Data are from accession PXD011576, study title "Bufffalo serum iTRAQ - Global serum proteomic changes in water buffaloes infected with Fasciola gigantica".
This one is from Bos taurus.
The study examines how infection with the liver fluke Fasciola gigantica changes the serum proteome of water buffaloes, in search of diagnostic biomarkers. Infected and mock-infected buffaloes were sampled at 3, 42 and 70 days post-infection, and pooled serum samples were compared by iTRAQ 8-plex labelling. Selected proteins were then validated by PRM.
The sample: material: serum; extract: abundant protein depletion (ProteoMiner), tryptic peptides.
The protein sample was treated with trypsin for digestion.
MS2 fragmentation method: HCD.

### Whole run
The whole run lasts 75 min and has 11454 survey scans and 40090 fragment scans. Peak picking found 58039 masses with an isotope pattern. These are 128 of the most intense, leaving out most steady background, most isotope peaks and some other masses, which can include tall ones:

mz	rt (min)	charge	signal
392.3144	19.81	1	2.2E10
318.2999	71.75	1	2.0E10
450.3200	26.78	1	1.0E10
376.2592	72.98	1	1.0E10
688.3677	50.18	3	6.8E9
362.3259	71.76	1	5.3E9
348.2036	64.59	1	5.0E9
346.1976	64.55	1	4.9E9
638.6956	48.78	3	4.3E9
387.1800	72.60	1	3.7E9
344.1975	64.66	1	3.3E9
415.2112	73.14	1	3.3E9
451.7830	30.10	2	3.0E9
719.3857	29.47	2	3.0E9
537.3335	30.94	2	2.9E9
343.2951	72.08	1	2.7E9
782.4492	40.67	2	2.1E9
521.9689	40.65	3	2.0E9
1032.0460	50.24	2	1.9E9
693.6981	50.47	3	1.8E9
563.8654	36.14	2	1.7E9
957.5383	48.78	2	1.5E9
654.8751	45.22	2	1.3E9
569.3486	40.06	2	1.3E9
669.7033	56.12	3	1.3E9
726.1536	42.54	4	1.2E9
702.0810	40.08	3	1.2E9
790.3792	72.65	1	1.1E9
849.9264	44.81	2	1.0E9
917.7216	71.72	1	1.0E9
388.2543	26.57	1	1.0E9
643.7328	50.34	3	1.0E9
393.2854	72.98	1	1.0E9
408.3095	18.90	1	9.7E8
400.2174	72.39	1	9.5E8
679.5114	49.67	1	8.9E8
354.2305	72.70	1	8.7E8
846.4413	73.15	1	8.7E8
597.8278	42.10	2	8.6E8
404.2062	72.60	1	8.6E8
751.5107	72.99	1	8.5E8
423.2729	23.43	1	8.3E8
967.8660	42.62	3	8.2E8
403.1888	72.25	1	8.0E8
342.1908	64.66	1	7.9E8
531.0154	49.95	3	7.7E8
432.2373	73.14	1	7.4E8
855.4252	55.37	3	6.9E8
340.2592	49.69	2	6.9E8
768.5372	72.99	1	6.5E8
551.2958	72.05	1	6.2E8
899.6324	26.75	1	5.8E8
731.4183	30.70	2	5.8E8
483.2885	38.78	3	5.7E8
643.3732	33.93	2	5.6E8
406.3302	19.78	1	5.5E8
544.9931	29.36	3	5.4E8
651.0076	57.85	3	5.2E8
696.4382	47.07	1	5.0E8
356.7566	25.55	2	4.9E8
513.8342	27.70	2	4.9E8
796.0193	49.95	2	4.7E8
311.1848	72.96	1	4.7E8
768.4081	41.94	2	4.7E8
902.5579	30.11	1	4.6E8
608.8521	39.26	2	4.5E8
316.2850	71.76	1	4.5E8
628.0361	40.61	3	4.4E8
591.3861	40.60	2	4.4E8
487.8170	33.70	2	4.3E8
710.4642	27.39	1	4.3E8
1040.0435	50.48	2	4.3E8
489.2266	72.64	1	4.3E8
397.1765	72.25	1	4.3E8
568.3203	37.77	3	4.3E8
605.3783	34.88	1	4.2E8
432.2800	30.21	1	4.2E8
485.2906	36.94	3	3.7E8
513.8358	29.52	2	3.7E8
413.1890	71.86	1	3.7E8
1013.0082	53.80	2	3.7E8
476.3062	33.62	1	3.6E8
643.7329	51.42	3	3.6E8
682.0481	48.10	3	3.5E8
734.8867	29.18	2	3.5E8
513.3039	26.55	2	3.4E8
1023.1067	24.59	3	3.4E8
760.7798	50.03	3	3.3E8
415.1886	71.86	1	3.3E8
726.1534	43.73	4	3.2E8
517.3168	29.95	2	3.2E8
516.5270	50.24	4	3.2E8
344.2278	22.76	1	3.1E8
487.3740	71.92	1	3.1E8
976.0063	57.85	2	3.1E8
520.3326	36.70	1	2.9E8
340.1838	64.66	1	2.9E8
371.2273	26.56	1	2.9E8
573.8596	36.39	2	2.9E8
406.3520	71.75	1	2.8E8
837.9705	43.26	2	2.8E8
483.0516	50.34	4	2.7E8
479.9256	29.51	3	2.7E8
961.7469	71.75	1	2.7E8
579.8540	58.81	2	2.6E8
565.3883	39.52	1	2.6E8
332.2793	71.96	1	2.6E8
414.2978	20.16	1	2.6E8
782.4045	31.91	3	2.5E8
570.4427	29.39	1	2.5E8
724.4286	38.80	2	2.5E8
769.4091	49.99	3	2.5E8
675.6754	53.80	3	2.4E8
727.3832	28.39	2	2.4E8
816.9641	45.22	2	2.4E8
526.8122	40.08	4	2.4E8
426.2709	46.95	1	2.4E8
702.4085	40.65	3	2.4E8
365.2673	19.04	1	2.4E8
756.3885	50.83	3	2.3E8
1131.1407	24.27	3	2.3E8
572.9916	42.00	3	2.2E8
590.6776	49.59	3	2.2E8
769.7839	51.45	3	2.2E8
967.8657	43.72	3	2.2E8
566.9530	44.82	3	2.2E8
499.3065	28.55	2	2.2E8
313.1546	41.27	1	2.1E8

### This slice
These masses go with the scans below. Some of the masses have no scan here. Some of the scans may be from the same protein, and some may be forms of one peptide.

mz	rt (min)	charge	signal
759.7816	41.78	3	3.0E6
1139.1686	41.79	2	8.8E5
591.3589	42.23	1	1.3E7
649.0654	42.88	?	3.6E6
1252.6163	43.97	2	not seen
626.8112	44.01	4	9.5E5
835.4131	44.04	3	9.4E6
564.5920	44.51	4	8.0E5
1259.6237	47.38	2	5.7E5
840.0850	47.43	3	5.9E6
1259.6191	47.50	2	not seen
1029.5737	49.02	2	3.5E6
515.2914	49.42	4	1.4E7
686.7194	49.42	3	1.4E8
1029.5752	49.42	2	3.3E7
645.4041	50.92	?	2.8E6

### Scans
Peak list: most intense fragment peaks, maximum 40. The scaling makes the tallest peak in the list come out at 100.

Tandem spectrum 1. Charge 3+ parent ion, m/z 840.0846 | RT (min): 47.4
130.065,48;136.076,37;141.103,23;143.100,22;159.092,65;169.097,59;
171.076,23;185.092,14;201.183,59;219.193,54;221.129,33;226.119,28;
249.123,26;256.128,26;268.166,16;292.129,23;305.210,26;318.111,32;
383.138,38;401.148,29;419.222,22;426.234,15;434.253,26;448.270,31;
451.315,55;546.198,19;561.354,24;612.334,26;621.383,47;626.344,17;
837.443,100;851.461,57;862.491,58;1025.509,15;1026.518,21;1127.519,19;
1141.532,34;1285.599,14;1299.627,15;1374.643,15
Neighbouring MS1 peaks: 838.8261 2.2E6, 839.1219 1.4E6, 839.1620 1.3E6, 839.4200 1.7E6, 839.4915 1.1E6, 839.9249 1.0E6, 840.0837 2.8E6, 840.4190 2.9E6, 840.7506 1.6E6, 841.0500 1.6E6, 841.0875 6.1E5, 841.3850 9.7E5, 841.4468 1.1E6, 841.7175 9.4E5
Hits:
- [+304.2054]-E[+14.0157]LSC[+58.0055]TSSGWSPAVPQC[+58.0055]K[+304.2054] [tentative]
Peaks accounted for:
130.065,48 (none);136.076,37 (none);141.103,23 (none);143.100,22 (none);159.092,65 (imm W);169.097,59 (none);
171.076,23 (none);185.092,14 (none);201.183,59 (none);219.193,54 (none);221.129,33 (none);226.119,28 (none);
249.123,26 (none);256.128,26 (internal SPA);268.166,16 (internal PAV);292.129,23 (none);305.210,26 (intact tag);318.111,32 (none);
383.138,38 (none);401.148,29 (none);419.222,22 (y4²⁺);426.234,15 (none);434.253,26 (none);448.270,31 (b1);
451.315,55 (y1);546.198,19 (none);561.354,24 (b2);612.334,26 (y2);621.383,47 (none);626.344,17 (none);
837.443,100 (y4);851.461,57 (none);862.491,58 (none);1025.509,15 (none);1026.518,21 (none);1127.519,19 (none);
1141.532,34 (b8);1285.599,14 (none);1299.627,15 (none);1374.643,15 (none)

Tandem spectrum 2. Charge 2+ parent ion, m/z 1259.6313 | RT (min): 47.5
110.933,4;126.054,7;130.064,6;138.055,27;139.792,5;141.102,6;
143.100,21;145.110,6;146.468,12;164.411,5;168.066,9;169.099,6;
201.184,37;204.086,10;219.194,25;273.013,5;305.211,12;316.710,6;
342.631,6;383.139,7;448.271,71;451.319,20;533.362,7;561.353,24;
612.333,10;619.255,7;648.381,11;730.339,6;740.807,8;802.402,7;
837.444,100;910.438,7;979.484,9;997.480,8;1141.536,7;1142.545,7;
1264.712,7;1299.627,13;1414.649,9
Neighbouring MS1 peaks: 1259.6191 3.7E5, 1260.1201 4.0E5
Hits:
- [+304.2054]-E[+14.0157]LSC[+58.0055]TSSGWSPAVPQC[+58.0055]K[+304.2054] [tentative]
Peaks accounted for:
110.933,4 (none);126.054,7 (none);130.064,6 (none);138.055,27 (none);139.792,5 (none);141.102,6 (internal PA-CO);
143.100,21 (none);145.110,6 (none);146.468,12 (none);164.411,5 (none);168.066,9 (none);169.099,6 (internal PA);
201.184,37 (none);204.086,10 (none);219.194,25 (none);273.013,5 (none);305.211,12 (intact tag);316.710,6 (none);
342.631,6 (none);383.139,7 (none);448.271,71 (b1);451.319,20 (y1);533.362,7 (a2);561.353,24 (b2);
612.333,10 (y2);619.255,7 (none);648.381,11 (b3);730.339,6 (none);740.807,8 (none);802.402,7 (none);
837.444,100 (y4);910.438,7 (b5);979.484,9 (b6-H2O);997.480,8 (b6);1141.536,7 (b8);1142.545,7 (b8 M+1);
1264.712,7 (none);1299.627,13 (none);1414.649,9 (b10)

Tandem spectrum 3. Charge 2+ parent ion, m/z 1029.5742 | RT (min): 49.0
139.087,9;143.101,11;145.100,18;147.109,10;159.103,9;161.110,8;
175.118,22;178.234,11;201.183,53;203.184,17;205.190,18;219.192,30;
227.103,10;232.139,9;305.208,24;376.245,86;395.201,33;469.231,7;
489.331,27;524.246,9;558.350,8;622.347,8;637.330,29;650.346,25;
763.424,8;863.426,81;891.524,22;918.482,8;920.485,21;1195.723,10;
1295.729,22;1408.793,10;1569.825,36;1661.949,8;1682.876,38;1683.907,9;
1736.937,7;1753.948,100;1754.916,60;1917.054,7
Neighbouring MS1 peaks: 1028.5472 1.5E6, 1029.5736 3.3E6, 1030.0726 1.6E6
Hits:
- [+304.2054]-ALC[+58.0055]LK[+304.2054]PEIEYGR [fairly confident]
Peaks accounted for:
139.087,9 (none);143.101,11 (none);145.100,18 (none);147.109,10 (none);159.103,9 (none);161.110,8 (none);
175.118,22 (y1);178.234,11 (none);201.183,53 (none);203.184,17 (none);205.190,18 (none);219.192,30 (none);
227.103,10 (internal PE);232.139,9 (y2);305.208,24 (none);376.245,86 (b1);395.201,33 (y3);469.231,7 (internal PEIE);
489.331,27 (b2);524.246,9 (y4);558.350,8 (none);622.347,8 (a3);637.330,29 (y5);650.346,25 (b3);
763.424,8 (b4);863.426,81 (y7);891.524,22 (none);918.482,8 (none);920.485,21 (none);1195.723,10 (b5);
1295.729,22 (y8);1408.793,10 (y9);1569.825,36 (y10);1661.949,8 (none);1682.876,38 (y11);1683.907,9 (none);
1736.937,7 (none);1753.948,100 (none);1754.916,60 (none);1917.054,7 (none)

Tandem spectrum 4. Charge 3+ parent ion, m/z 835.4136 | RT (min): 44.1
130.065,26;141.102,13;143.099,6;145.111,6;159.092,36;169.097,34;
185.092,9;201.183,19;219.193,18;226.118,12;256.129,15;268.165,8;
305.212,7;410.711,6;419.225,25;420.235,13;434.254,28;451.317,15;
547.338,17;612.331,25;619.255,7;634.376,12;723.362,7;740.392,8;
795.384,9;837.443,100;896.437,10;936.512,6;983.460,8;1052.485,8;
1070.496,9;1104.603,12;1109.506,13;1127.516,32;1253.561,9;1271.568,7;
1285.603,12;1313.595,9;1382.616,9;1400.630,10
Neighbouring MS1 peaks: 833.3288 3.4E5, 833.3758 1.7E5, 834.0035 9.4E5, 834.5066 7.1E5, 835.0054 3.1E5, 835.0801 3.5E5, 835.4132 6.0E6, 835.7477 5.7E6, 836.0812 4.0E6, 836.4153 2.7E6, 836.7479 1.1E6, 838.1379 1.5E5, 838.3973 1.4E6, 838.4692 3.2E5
Hits:
- [+304.2054]-ELSC[+58.0055]TSSGWSPAVPQC[+58.0055]K[+304.2054] [fairly confident]
Peaks accounted for:
130.065,26 (none);141.102,13 (internal PA-CO);143.099,6 (none);145.111,6 (none);159.092,36 (imm W);169.097,34 (internal PA);
185.092,9 (internal SP);201.183,19 (none);219.193,18 (none);226.118,12 (internal PQ);256.129,15 (internal SPA);268.165,8 (internal PAV);
305.212,7 (intact tag);410.711,6 (y4-NH3²⁺);419.225,25 (y4²⁺);420.235,13 (none);434.254,28 (b1);451.317,15 (y1);
547.338,17 (b2);612.331,25 (y2);619.255,7 (none);634.376,12 (b3);723.362,7 (y3-NH3);740.392,8 (y3);
795.384,9 (b4);837.443,100 (y4);896.437,10 (b5);936.512,6 (y5);983.460,8 (b6);1052.485,8 (b7-H2O);
1070.496,9 (b7);1104.603,12 (y7);1109.506,13 (b8-H2O);1127.516,32 (b8);1253.561,9 (none);1271.568,7 (none);
1285.603,12 (a9);1313.595,9 (b9);1382.616,9 (b10-H2O);1400.630,10 (b10)

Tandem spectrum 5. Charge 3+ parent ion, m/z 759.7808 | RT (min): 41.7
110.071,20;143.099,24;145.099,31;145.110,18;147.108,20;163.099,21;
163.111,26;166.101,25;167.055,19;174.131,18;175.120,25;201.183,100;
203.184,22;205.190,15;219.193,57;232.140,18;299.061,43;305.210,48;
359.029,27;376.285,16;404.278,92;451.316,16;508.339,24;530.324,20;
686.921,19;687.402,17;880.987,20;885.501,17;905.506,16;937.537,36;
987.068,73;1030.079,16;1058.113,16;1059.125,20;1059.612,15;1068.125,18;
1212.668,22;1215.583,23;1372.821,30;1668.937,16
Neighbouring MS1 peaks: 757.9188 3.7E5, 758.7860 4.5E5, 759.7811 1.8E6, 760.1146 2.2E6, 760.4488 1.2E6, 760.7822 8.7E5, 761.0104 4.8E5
Hits:
- (itraq8)-VIC(cm)VQPVVK(itraq8)DGK(itraq8), carrying a sodium ion in place of a proton (+21.982 Da) at an undetermined site [tentative]
Peaks accounted for:
110.071,20 (none);143.099,24 (none);145.099,31 (none);145.110,18 (none);147.108,20 (none);163.099,21 (none);
163.111,26 (none);166.101,25 (none);167.055,19 (none);174.131,18 (none);175.120,25 (none);201.183,100 (none);
203.184,22 (none);205.190,15 (none);219.193,57 (none);232.140,18 (none);299.061,43 (none);305.210,48 (intact tag);
359.029,27 (none);376.285,16 (a1);404.278,92 (b1);451.316,16 (y1);508.339,24 (y2);530.324,20 (y4-H2O²⁺);
686.921,19 (y7²⁺);687.402,17 (none);880.987,20 (y10²⁺);885.501,17 (b10²⁺);905.506,16 (b5);937.537,36 (y11²⁺);
987.068,73 (none);1030.079,16 (none);1058.113,16 (none);1059.125,20 (none);1059.612,15 (none);1068.125,18 (none);
1212.668,22 (none);1215.583,23 (none);1372.821,30 (y7);1668.937,16 (none)

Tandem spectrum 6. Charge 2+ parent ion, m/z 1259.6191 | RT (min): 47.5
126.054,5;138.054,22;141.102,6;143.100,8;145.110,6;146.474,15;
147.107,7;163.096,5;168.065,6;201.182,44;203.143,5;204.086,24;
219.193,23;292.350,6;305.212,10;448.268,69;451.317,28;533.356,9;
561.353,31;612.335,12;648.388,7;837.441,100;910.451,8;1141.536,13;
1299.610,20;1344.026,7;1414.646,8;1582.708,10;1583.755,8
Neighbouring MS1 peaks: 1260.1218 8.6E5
Hits:
- [+304.2054]-E[+14.0157]LSC[+58.0055]TSSGWSPAVPQC[+58.0055]K[+304.2054] [tentative]
Peaks accounted for:
126.054,5 (none);138.054,22 (none);141.102,6 (none);143.100,8 (none);145.110,6 (none);146.474,15 (none);
147.107,7 (none);163.096,5 (none);168.065,6 (none);201.182,44 (none);203.143,5 (none);204.086,24 (none);
219.193,23 (none);292.350,6 (none);305.212,10 (intact tag);448.268,69 (b1);451.317,28 (y1);533.356,9 (a2);
561.353,31 (b2);612.335,12 (y2);648.388,7 (b3);837.441,100 (y4);910.451,8 (b5);1141.536,13 (b8);
1299.610,20 (none);1344.026,7 (none);1414.646,8 (b10);1582.708,10 (b12);1583.755,8 (none)

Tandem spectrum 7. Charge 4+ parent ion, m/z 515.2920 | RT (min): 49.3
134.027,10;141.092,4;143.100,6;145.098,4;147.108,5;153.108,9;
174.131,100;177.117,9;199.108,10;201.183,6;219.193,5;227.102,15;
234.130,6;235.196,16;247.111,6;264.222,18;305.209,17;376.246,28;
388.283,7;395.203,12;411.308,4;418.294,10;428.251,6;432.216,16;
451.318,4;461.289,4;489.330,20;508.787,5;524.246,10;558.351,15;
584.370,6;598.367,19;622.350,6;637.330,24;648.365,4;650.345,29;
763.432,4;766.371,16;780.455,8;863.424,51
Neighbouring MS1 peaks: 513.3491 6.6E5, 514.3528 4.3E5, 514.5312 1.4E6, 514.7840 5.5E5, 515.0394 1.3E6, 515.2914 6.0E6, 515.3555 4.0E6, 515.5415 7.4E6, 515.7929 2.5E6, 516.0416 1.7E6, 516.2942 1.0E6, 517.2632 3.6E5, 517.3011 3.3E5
The same neutral mass as scan 3, in a different charge state and at about the same time. Recurring here: scan 3's b1, b2, b3, b4, y3, y4, y5 and y7.
Hits:
- [+304.2054]-ALC[+58.0055]LK[+304.2054]PEIEYGR [fairly confident]
Peaks accounted for:
134.027,10 (none);141.092,4 (none);143.100,6 (none);145.098,4 (none);147.108,5 (none);153.108,9 (none);
174.131,100 (none);177.117,9 (none);199.108,10 (internal PE-CO);201.183,6 (none);219.193,5 (none);227.102,15 (internal PE);
234.130,6 (none);235.196,16 (none);247.111,6 (none);264.222,18 (none);305.209,17 (none);376.246,28 (b1);
388.283,7 (none);395.203,12 (y3);411.308,4 (none);418.294,10 (none);428.251,6 (none);432.216,16 (y7²⁺);
451.318,4 (none);461.289,4 (none);489.330,20 (b2);508.787,5 (none);524.246,10 (y4);558.351,15 (none);
584.370,6 (none);598.367,19 (b5²⁺);622.350,6 (a3);637.330,24 (y5);648.365,4 (y8²⁺);650.345,29 (b3);
763.432,4 (b4);766.371,16 (y6);780.455,8 (none);863.424,51 (y7)

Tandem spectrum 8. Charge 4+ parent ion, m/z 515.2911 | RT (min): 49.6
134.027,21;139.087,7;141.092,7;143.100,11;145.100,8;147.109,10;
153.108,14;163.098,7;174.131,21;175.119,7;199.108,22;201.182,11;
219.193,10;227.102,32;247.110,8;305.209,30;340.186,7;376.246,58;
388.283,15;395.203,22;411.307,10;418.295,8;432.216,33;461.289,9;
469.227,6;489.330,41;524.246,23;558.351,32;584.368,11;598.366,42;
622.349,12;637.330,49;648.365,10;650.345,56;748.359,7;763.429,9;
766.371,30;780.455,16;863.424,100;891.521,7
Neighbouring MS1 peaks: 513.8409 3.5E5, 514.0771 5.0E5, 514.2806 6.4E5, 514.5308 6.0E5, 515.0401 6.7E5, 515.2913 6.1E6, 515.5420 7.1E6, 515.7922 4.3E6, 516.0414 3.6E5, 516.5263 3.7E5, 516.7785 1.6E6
The same neutral mass as scan 3, at another charge. Shared peaks include that scan's b2, b3, b4, y1, y3, y4, y5 and y7.
Hits:
- [+304.2054]-ALC[+58.0055]LK[+304.2054]PEIEYGR [fairly confident]
Peaks accounted for:
134.027,21 (none);139.087,7 (none);141.092,7 (none);143.100,11 (none);145.100,8 (none);147.109,10 (none);
153.108,14 (none);163.098,7 (none);174.131,21 (none);175.119,7 (y1);199.108,22 (internal PE-CO);201.182,11 (none);
219.193,10 (none);227.102,32 (internal PE);247.110,8 (none);305.209,30 (none);340.186,7 (internal PEI);376.246,58 (b1);
388.283,15 (none);395.203,22 (y3);411.307,10 (none);418.295,8 (none);432.216,33 (y7²⁺);461.289,9 (none);
469.227,6 (internal PEIE);489.330,41 (b2);524.246,23 (y4);558.351,32 (none);584.368,11 (none);598.366,42 (b5²⁺);
622.349,12 (a3);637.330,49 (y5);648.365,10 (y8²⁺);650.345,56 (b3);748.359,7 (y6-H2O);763.429,9 (b4);
766.371,30 (y6);780.455,16 (none);863.424,100 (y7);891.521,7 (none)

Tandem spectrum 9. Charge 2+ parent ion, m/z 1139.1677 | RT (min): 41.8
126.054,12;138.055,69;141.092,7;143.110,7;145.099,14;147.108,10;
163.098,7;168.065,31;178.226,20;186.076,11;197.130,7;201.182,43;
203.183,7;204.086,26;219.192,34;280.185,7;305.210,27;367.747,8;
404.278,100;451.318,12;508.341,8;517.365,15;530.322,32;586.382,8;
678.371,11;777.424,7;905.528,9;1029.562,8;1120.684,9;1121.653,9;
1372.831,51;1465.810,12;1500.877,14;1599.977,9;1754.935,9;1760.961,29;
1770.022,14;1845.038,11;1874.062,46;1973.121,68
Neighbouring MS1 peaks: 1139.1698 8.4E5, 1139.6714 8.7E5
Hits:
- (itraq8)-VIC(cm)VQPVVK(itraq8)DGK(itraq8) with a sodium ion in place of a proton (+21.982 Da); the site is not settled [tentative]
Peaks accounted for:
126.054,12 (none);138.055,69 (none);141.092,7 (none);143.110,7 (none);145.099,14 (none);147.108,10 (none);
163.098,7 (none);168.065,31 (none);178.226,20 (none);186.076,11 (none);197.130,7 (none);201.182,43 (none);
203.183,7 (none);204.086,26 (none);219.192,34 (none);280.185,7 (none);305.210,27 (intact tag);367.747,8 (none);
404.278,100 (b1);451.318,12 (y1);508.341,8 (y2);517.365,15 (b2);530.322,32 (none);586.382,8 (none);
678.371,11 (b3);777.424,7 (none);905.528,9 (none);1029.562,8 (none);1120.684,9 (none);1121.653,9 (none);
1372.831,51 (y7);1465.810,12 (none);1500.877,14 (y8);1599.977,9 (y9);1754.935,9 (none);1760.961,29 (y10);
1770.022,14 (b10);1845.038,11 (none);1874.062,46 (y11);1973.121,68 (none)

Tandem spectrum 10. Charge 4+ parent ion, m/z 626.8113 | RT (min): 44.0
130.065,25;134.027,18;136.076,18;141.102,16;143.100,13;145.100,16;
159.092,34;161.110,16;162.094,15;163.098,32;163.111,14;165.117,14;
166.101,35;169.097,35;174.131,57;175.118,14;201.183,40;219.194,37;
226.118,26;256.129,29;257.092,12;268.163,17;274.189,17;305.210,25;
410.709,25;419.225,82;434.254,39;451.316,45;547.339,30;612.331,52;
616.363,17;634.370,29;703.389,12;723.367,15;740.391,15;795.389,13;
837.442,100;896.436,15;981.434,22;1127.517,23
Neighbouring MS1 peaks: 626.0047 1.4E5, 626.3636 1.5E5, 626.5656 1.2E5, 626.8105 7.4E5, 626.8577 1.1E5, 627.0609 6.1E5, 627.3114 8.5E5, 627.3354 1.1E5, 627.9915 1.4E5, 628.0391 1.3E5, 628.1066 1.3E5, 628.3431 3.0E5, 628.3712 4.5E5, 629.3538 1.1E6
Same neutral mass as scan 4, in a different charge state and at about the same time. Shared peaks include that scan's b4, b5, b8, y1, y2, y3, y4 and y4²⁺.
Hits:
- [+304.2054]-ELSC[+58.0055]TSSGWSPAVPQC[+58.0055]K[+304.2054] [fairly confident]
Peaks accounted for:
130.065,25 (none);134.027,18 (none);136.076,18 (none);141.102,16 (internal PA-CO);143.100,13 (none);145.100,16 (none);
159.092,34 (imm W);161.110,16 (none);162.094,15 (none);163.098,32 (none);163.111,14 (none);165.117,14 (none);
166.101,35 (none);169.097,35 (internal PA);174.131,57 (none);175.118,14 (none);201.183,40 (none);219.194,37 (none);
226.118,26 (internal PQ);256.129,29 (internal SPA);257.092,12 (none);268.163,17 (internal PAV);274.189,17 (none);305.210,25 (intact tag);
410.709,25 (y4-NH3²⁺);419.225,82 (y4²⁺);434.254,39 (b1);451.316,45 (y1);547.339,30 (b2);612.331,52 (y2);
616.363,17 (b3-H2O);634.370,29 (b3);703.389,12 (none);723.367,15 (y3-NH3);740.391,15 (y3);795.389,13 (b4);
837.442,100 (y4);896.436,15 (b5);981.434,22 (none);1127.517,23 (b8)

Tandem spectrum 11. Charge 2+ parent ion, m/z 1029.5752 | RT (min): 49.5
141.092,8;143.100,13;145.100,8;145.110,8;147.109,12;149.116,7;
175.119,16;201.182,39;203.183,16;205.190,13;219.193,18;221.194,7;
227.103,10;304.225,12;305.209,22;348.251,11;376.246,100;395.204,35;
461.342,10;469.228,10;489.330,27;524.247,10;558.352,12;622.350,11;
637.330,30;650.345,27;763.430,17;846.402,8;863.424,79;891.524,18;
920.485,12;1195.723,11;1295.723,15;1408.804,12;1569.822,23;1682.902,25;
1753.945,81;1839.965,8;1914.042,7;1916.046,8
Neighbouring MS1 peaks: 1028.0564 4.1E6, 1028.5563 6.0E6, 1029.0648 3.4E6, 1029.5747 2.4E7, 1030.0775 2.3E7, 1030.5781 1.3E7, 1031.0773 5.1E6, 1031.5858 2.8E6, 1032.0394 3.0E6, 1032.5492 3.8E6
Same neutral mass as scan 8, in a different charge state and at about the same time. Shared peaks include that scan's b2, b3, b4, y1, y3, y4, y5 and y7.
Hits:
- [+304.2054]-ALC[+58.0055]LK[+304.2054]PEIEYGR [fairly confident]
Peaks accounted for:
141.092,8 (none);143.100,13 (none);145.100,8 (none);145.110,8 (none);147.109,12 (none);149.116,7 (none);
175.119,16 (y1);201.182,39 (none);203.183,16 (none);205.190,13 (none);219.193,18 (none);221.194,7 (none);
227.103,10 (internal PE);304.225,12 (none);305.209,22 (none);348.251,11 (a1);376.246,100 (b1);395.204,35 (y3);
461.342,10 (a2);469.228,10 (internal PEIE);489.330,27 (b2);524.247,10 (y4);558.352,12 (none);622.350,11 (a3);
637.330,30 (y5);650.345,27 (b3);763.430,17 (b4);846.402,8 (y7-NH3);863.424,79 (y7);891.524,18 (none);
920.485,12 (none);1195.723,11 (b5);1295.723,15 (y8);1408.804,12 (y9);1569.822,23 (y10);1682.902,25 (y11);
1753.945,81 (none);1839.965,8 (none);1914.042,7 (none);1916.046,8 (none)

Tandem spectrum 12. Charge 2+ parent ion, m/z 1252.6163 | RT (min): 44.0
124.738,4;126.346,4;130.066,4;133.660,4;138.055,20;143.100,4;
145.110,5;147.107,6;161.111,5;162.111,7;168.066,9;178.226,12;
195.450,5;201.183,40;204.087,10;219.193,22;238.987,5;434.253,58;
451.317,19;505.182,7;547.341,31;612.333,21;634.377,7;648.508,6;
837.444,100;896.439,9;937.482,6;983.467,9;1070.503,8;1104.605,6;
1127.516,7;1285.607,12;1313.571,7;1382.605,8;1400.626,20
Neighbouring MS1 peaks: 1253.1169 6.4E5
The same neutral mass as scan 4, in a different charge state and at about the same time. The peaks in common include that scan's b6, b7, b8, b10, y1, y2, y4 and y7.
Hits:
- [+304.2054]-ELSC[+58.0055]TSSGWSPAVPQC[+58.0055]K[+304.2054] [fairly confident]
Peaks accounted for:
124.738,4 (none);126.346,4 (none);130.066,4 (none);133.660,4 (none);138.055,20 (none);143.100,4 (none);
145.110,5 (none);147.107,6 (none);161.111,5 (none);162.111,7 (none);168.066,9 (none);178.226,12 (none);
195.450,5 (none);201.183,40 (none);204.087,10 (none);219.193,22 (none);238.987,5 (none);434.253,58 (b1);
451.317,19 (y1);505.182,7 (none);547.341,31 (b2);612.333,21 (y2);634.377,7 (b3);648.508,6 (none);
837.444,100 (y4);896.439,9 (b5);937.482,6 (none);983.467,9 (b6);1070.503,8 (b7);1104.605,6 (y7);
1127.516,7 (b8);1285.607,12 (none);1313.571,7 (none);1382.605,8 (b10-H2O);1400.626,20 (b10)

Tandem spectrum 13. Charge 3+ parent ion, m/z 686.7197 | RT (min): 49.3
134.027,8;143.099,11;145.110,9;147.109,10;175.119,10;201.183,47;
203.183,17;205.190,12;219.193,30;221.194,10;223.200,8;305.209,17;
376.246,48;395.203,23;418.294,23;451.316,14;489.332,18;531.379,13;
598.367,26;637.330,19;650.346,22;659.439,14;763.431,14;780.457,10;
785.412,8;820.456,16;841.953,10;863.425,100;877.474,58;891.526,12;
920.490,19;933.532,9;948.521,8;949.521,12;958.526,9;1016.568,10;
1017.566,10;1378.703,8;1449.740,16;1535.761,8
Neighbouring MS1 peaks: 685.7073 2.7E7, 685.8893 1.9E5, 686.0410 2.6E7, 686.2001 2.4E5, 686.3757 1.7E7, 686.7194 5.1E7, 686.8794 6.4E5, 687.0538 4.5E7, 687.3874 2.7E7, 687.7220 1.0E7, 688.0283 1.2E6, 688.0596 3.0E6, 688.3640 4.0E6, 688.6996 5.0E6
The same neutral mass as scan 11, in a different charge state and at about the same time. Shared peaks include that scan's b1, b2, b3, b4, y1, y3, y5 and y7.
Hits:
- [+304.2054]-ALC[+58.0055]LK[+304.2054]PEIEYGR [fairly confident]
Peaks accounted for:
134.027,8 (none);143.099,11 (none);145.110,9 (none);147.109,10 (none);175.119,10 (y1);201.183,47 (none);
203.183,17 (none);205.190,12 (none);219.193,30 (none);221.194,10 (none);223.200,8 (none);305.209,17 (intact tag);
376.246,48 (b1);395.203,23 (y3);418.294,23 (none);451.316,14 (none);489.332,18 (b2);531.379,13 (none);
598.367,26 (b5²⁺);637.330,19 (y5);650.346,22 (b3);659.439,14 (none);763.431,14 (b4);780.457,10 (none);
785.412,8 (y10²⁺);820.456,16 (none);841.953,10 (y11²⁺);863.425,100 (y7);877.474,58 (none);891.526,12 (none);
920.490,19 (none);933.532,9 (none);948.521,8 (none);949.521,12 (none);958.526,9 (none);1016.568,10 (none);
1017.566,10 (none);1378.703,8 (none);1449.740,16 (none);1535.761,8 (none)

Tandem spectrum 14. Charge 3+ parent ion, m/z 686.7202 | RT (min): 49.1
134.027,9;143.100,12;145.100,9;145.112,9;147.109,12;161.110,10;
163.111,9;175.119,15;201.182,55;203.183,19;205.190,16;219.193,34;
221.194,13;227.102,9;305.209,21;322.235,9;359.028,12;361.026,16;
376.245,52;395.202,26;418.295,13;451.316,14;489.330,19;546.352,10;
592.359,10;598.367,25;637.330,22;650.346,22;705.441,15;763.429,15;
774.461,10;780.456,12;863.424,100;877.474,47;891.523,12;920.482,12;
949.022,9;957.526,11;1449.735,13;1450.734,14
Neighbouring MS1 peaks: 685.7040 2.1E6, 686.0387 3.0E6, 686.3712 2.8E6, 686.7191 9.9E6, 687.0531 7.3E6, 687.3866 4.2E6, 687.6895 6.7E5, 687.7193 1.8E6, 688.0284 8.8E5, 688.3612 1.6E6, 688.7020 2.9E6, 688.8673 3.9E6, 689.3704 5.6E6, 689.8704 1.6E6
The same neutral mass as scan 7, at another charge and at about the same time. Shared peaks include scan 7's b1, b2, b3, b4, b5²⁺, y3, y5 and y7.
Hits:
- [+304.2054]-ALC[+58.0055]LK[+304.2054]PEIEYGR [fairly confident]
Peaks accounted for:
134.027,9 (none);143.100,12 (none);145.100,9 (none);145.112,9 (none);147.109,12 (none);161.110,10 (none);
163.111,9 (none);175.119,15 (y1);201.182,55 (none);203.183,19 (none);205.190,16 (none);219.193,34 (none);
221.194,13 (none);227.102,9 (none);305.209,21 (intact tag);322.235,9 (none);359.028,12 (none);361.026,16 (none);
376.245,52 (b1);395.202,26 (y3);418.295,13 (none);451.316,14 (none);489.330,19 (b2);546.352,10 (none);
592.359,10 (none);598.367,25 (b5²⁺);637.330,22 (y5);650.346,22 (b3);705.441,15 (none);763.429,15 (b4);
774.461,10 (none);780.456,12 (none);863.424,100 (y7);877.474,47 (none);891.523,12 (none);920.482,12 (none);
949.022,9 (none);957.526,11 (none);1449.735,13 (none);1450.734,14 (none)

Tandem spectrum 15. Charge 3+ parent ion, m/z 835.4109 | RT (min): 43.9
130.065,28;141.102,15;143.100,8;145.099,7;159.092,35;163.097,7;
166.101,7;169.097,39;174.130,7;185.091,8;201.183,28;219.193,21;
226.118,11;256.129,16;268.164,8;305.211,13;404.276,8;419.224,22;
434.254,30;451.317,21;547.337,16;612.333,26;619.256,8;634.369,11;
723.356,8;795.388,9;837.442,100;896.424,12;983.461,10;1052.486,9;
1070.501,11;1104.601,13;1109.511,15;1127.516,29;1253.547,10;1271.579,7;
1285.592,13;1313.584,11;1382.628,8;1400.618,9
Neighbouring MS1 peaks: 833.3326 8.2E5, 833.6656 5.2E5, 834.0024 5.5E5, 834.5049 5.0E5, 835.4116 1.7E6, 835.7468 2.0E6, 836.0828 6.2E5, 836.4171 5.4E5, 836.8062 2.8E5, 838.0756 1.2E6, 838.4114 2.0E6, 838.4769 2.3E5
The same neutral mass as scan 10, in a different charge state and at about the same time. The peaks in common include scan 10's b3, b4, b5, b8, y1, y2, y4 and y4²⁺.
Hits:
- [+304.2054]-ELSC[+58.0055]TSSGWSPAVPQC[+58.0055]K[+304.2054] [fairly confident]
Peaks accounted for:
130.065,28 (none);141.102,15 (internal PA-CO);143.100,8 (none);145.099,7 (none);159.092,35 (imm W);163.097,7 (none);
166.101,7 (none);169.097,39 (internal PA);174.130,7 (none);185.091,8 (internal SP);201.183,28 (none);219.193,21 (none);
226.118,11 (internal PQ);256.129,16 (internal SPA);268.164,8 (internal PAV);305.211,13 (intact tag);404.276,8 (none);419.224,22 (y4²⁺);
434.254,30 (b1);451.317,21 (y1);547.337,16 (b2);612.333,26 (y2);619.256,8 (none);634.369,11 (b3);
723.356,8 (y3-NH3);795.388,9 (b4);837.442,100 (y4);896.424,12 (b5);983.461,10 (b6);1052.486,9 (b7-H2O);
1070.501,11 (b7);1104.601,13 (y7);1109.511,15 (b8-H2O);1127.516,29 (b8);1253.547,10 (none);1271.579,7 (none);
1285.592,13 (a9);1313.584,11 (b9);1382.628,8 (b10-H2O);1400.618,9 (b10)

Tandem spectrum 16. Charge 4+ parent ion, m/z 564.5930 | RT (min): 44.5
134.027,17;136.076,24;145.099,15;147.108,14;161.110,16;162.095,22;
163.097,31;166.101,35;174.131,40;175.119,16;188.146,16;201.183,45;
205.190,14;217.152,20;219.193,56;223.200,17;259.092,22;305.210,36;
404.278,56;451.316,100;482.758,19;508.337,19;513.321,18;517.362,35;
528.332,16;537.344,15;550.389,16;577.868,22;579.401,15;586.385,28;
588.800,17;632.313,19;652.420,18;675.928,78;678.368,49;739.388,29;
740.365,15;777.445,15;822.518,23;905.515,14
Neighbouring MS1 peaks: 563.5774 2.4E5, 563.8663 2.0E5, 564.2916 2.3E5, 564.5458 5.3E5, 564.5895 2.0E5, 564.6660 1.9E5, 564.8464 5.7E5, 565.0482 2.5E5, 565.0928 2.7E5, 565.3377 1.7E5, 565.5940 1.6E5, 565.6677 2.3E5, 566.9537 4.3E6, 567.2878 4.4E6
Hits:
- [+304.2054]-VIC[+58.0055]VQPVVK[+304.2054]DGK[+304.2054] [fairly confident]
Peaks accounted for:
134.027,17 (none);136.076,24 (none);145.099,15 (none);147.108,14 (none);161.110,16 (none);162.095,22 (none);
163.097,31 (none);166.101,35 (none);174.131,40 (none);175.119,16 (none);188.146,16 (none);201.183,45 (none);
205.190,14 (none);217.152,20 (none);219.193,56 (none);223.200,17 (none);259.092,22 (none);305.210,36 (intact tag);
404.278,56 (b1);451.316,100 (y1);482.758,19 (none);508.337,19 (y2);513.321,18 (none);517.362,35 (b2);
528.332,16 (y4²⁺);537.344,15 (none);550.389,16 (none);577.868,22 (y5²⁺);579.401,15 (none);586.385,28 (none);
588.800,17 (none);632.313,19 (none);652.420,18 (none);675.928,78 (y7²⁺);678.368,49 (b3);739.388,29 (none);
740.365,15 (none);777.445,15 (b4);822.518,23 (none);905.515,14 (none)

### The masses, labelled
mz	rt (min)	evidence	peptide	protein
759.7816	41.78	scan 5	(itraq8)-VIC(cm)VQPVVK(itraq8)DGK(itraq8), carrying a sodium ion in place of a proton (+21.982 Da) at an undetermined site (only a guess)	C4BPA, if the peptide is right
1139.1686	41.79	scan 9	(itraq8)-VIC(cm)VQPVVK(itraq8)DGK(itraq8) plus a sodium ion in place of a proton (+21.982 Da), site not determined (only a guess)	C4BPA, if the peptide is right
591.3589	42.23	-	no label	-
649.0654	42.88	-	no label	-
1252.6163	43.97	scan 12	[+304.2054]-ELSC[+58.0055]TSSGWSPAVPQC[+58.0055]K[+304.2054]	C4BPA
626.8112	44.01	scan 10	[+304.2054]-ELSC[+58.0055]TSSGWSPAVPQC[+58.0055]K[+304.2054]	C4BPA
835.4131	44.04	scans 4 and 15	[+304.2054]-ELSC[+58.0055]TSSGWSPAVPQC[+58.0055]K[+304.2054]	C4BPA
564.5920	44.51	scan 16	[+304.2054]-VIC[+58.0055]VQPVVK[+304.2054]DGK[+304.2054]	C4BPA
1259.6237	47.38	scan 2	[+304.2054]-E[+14.0157]LSC[+58.0055]TSSGWSPAVPQC[+58.0055]K[+304.2054] (only a guess)	C4BPA, if the peptide is right
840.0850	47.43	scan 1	[+304.2054]-E[+14.0157]LSC[+58.0055]TSSGWSPAVPQC[+58.0055]K[+304.2054] (only a guess)	C4BPA, if the peptide is right
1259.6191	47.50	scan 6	[+304.2054]-E[+14.0157]LSC[+58.0055]TSSGWSPAVPQC[+58.0055]K[+304.2054] (only a guess)	C4BPA, if the peptide is right
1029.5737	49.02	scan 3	[+304.2054]-ALC[+58.0055]LK[+304.2054]PEIEYGR	C4BPA
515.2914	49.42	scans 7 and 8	[+304.2054]-ALC[+58.0055]LK[+304.2054]PEIEYGR	C4BPA
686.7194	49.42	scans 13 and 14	[+304.2054]-ALC[+58.0055]LK[+304.2054]PEIEYGR	C4BPA
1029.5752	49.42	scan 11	[+304.2054]-ALC[+58.0055]LK[+304.2054]PEIEYGR	C4BPA
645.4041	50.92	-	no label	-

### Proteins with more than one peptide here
- Scans 3, 4, 7, 8, 10, 11, 12, 13, 14, 15 and 16: 3 peptides of C4b-binding protein alpha chain (C4BPA, Q28065, Bos taurus). These scans cover residues 237-248 and 468-496 of its 610 residues. Scans 1, 2, 5, 6 and 9 may belong here too.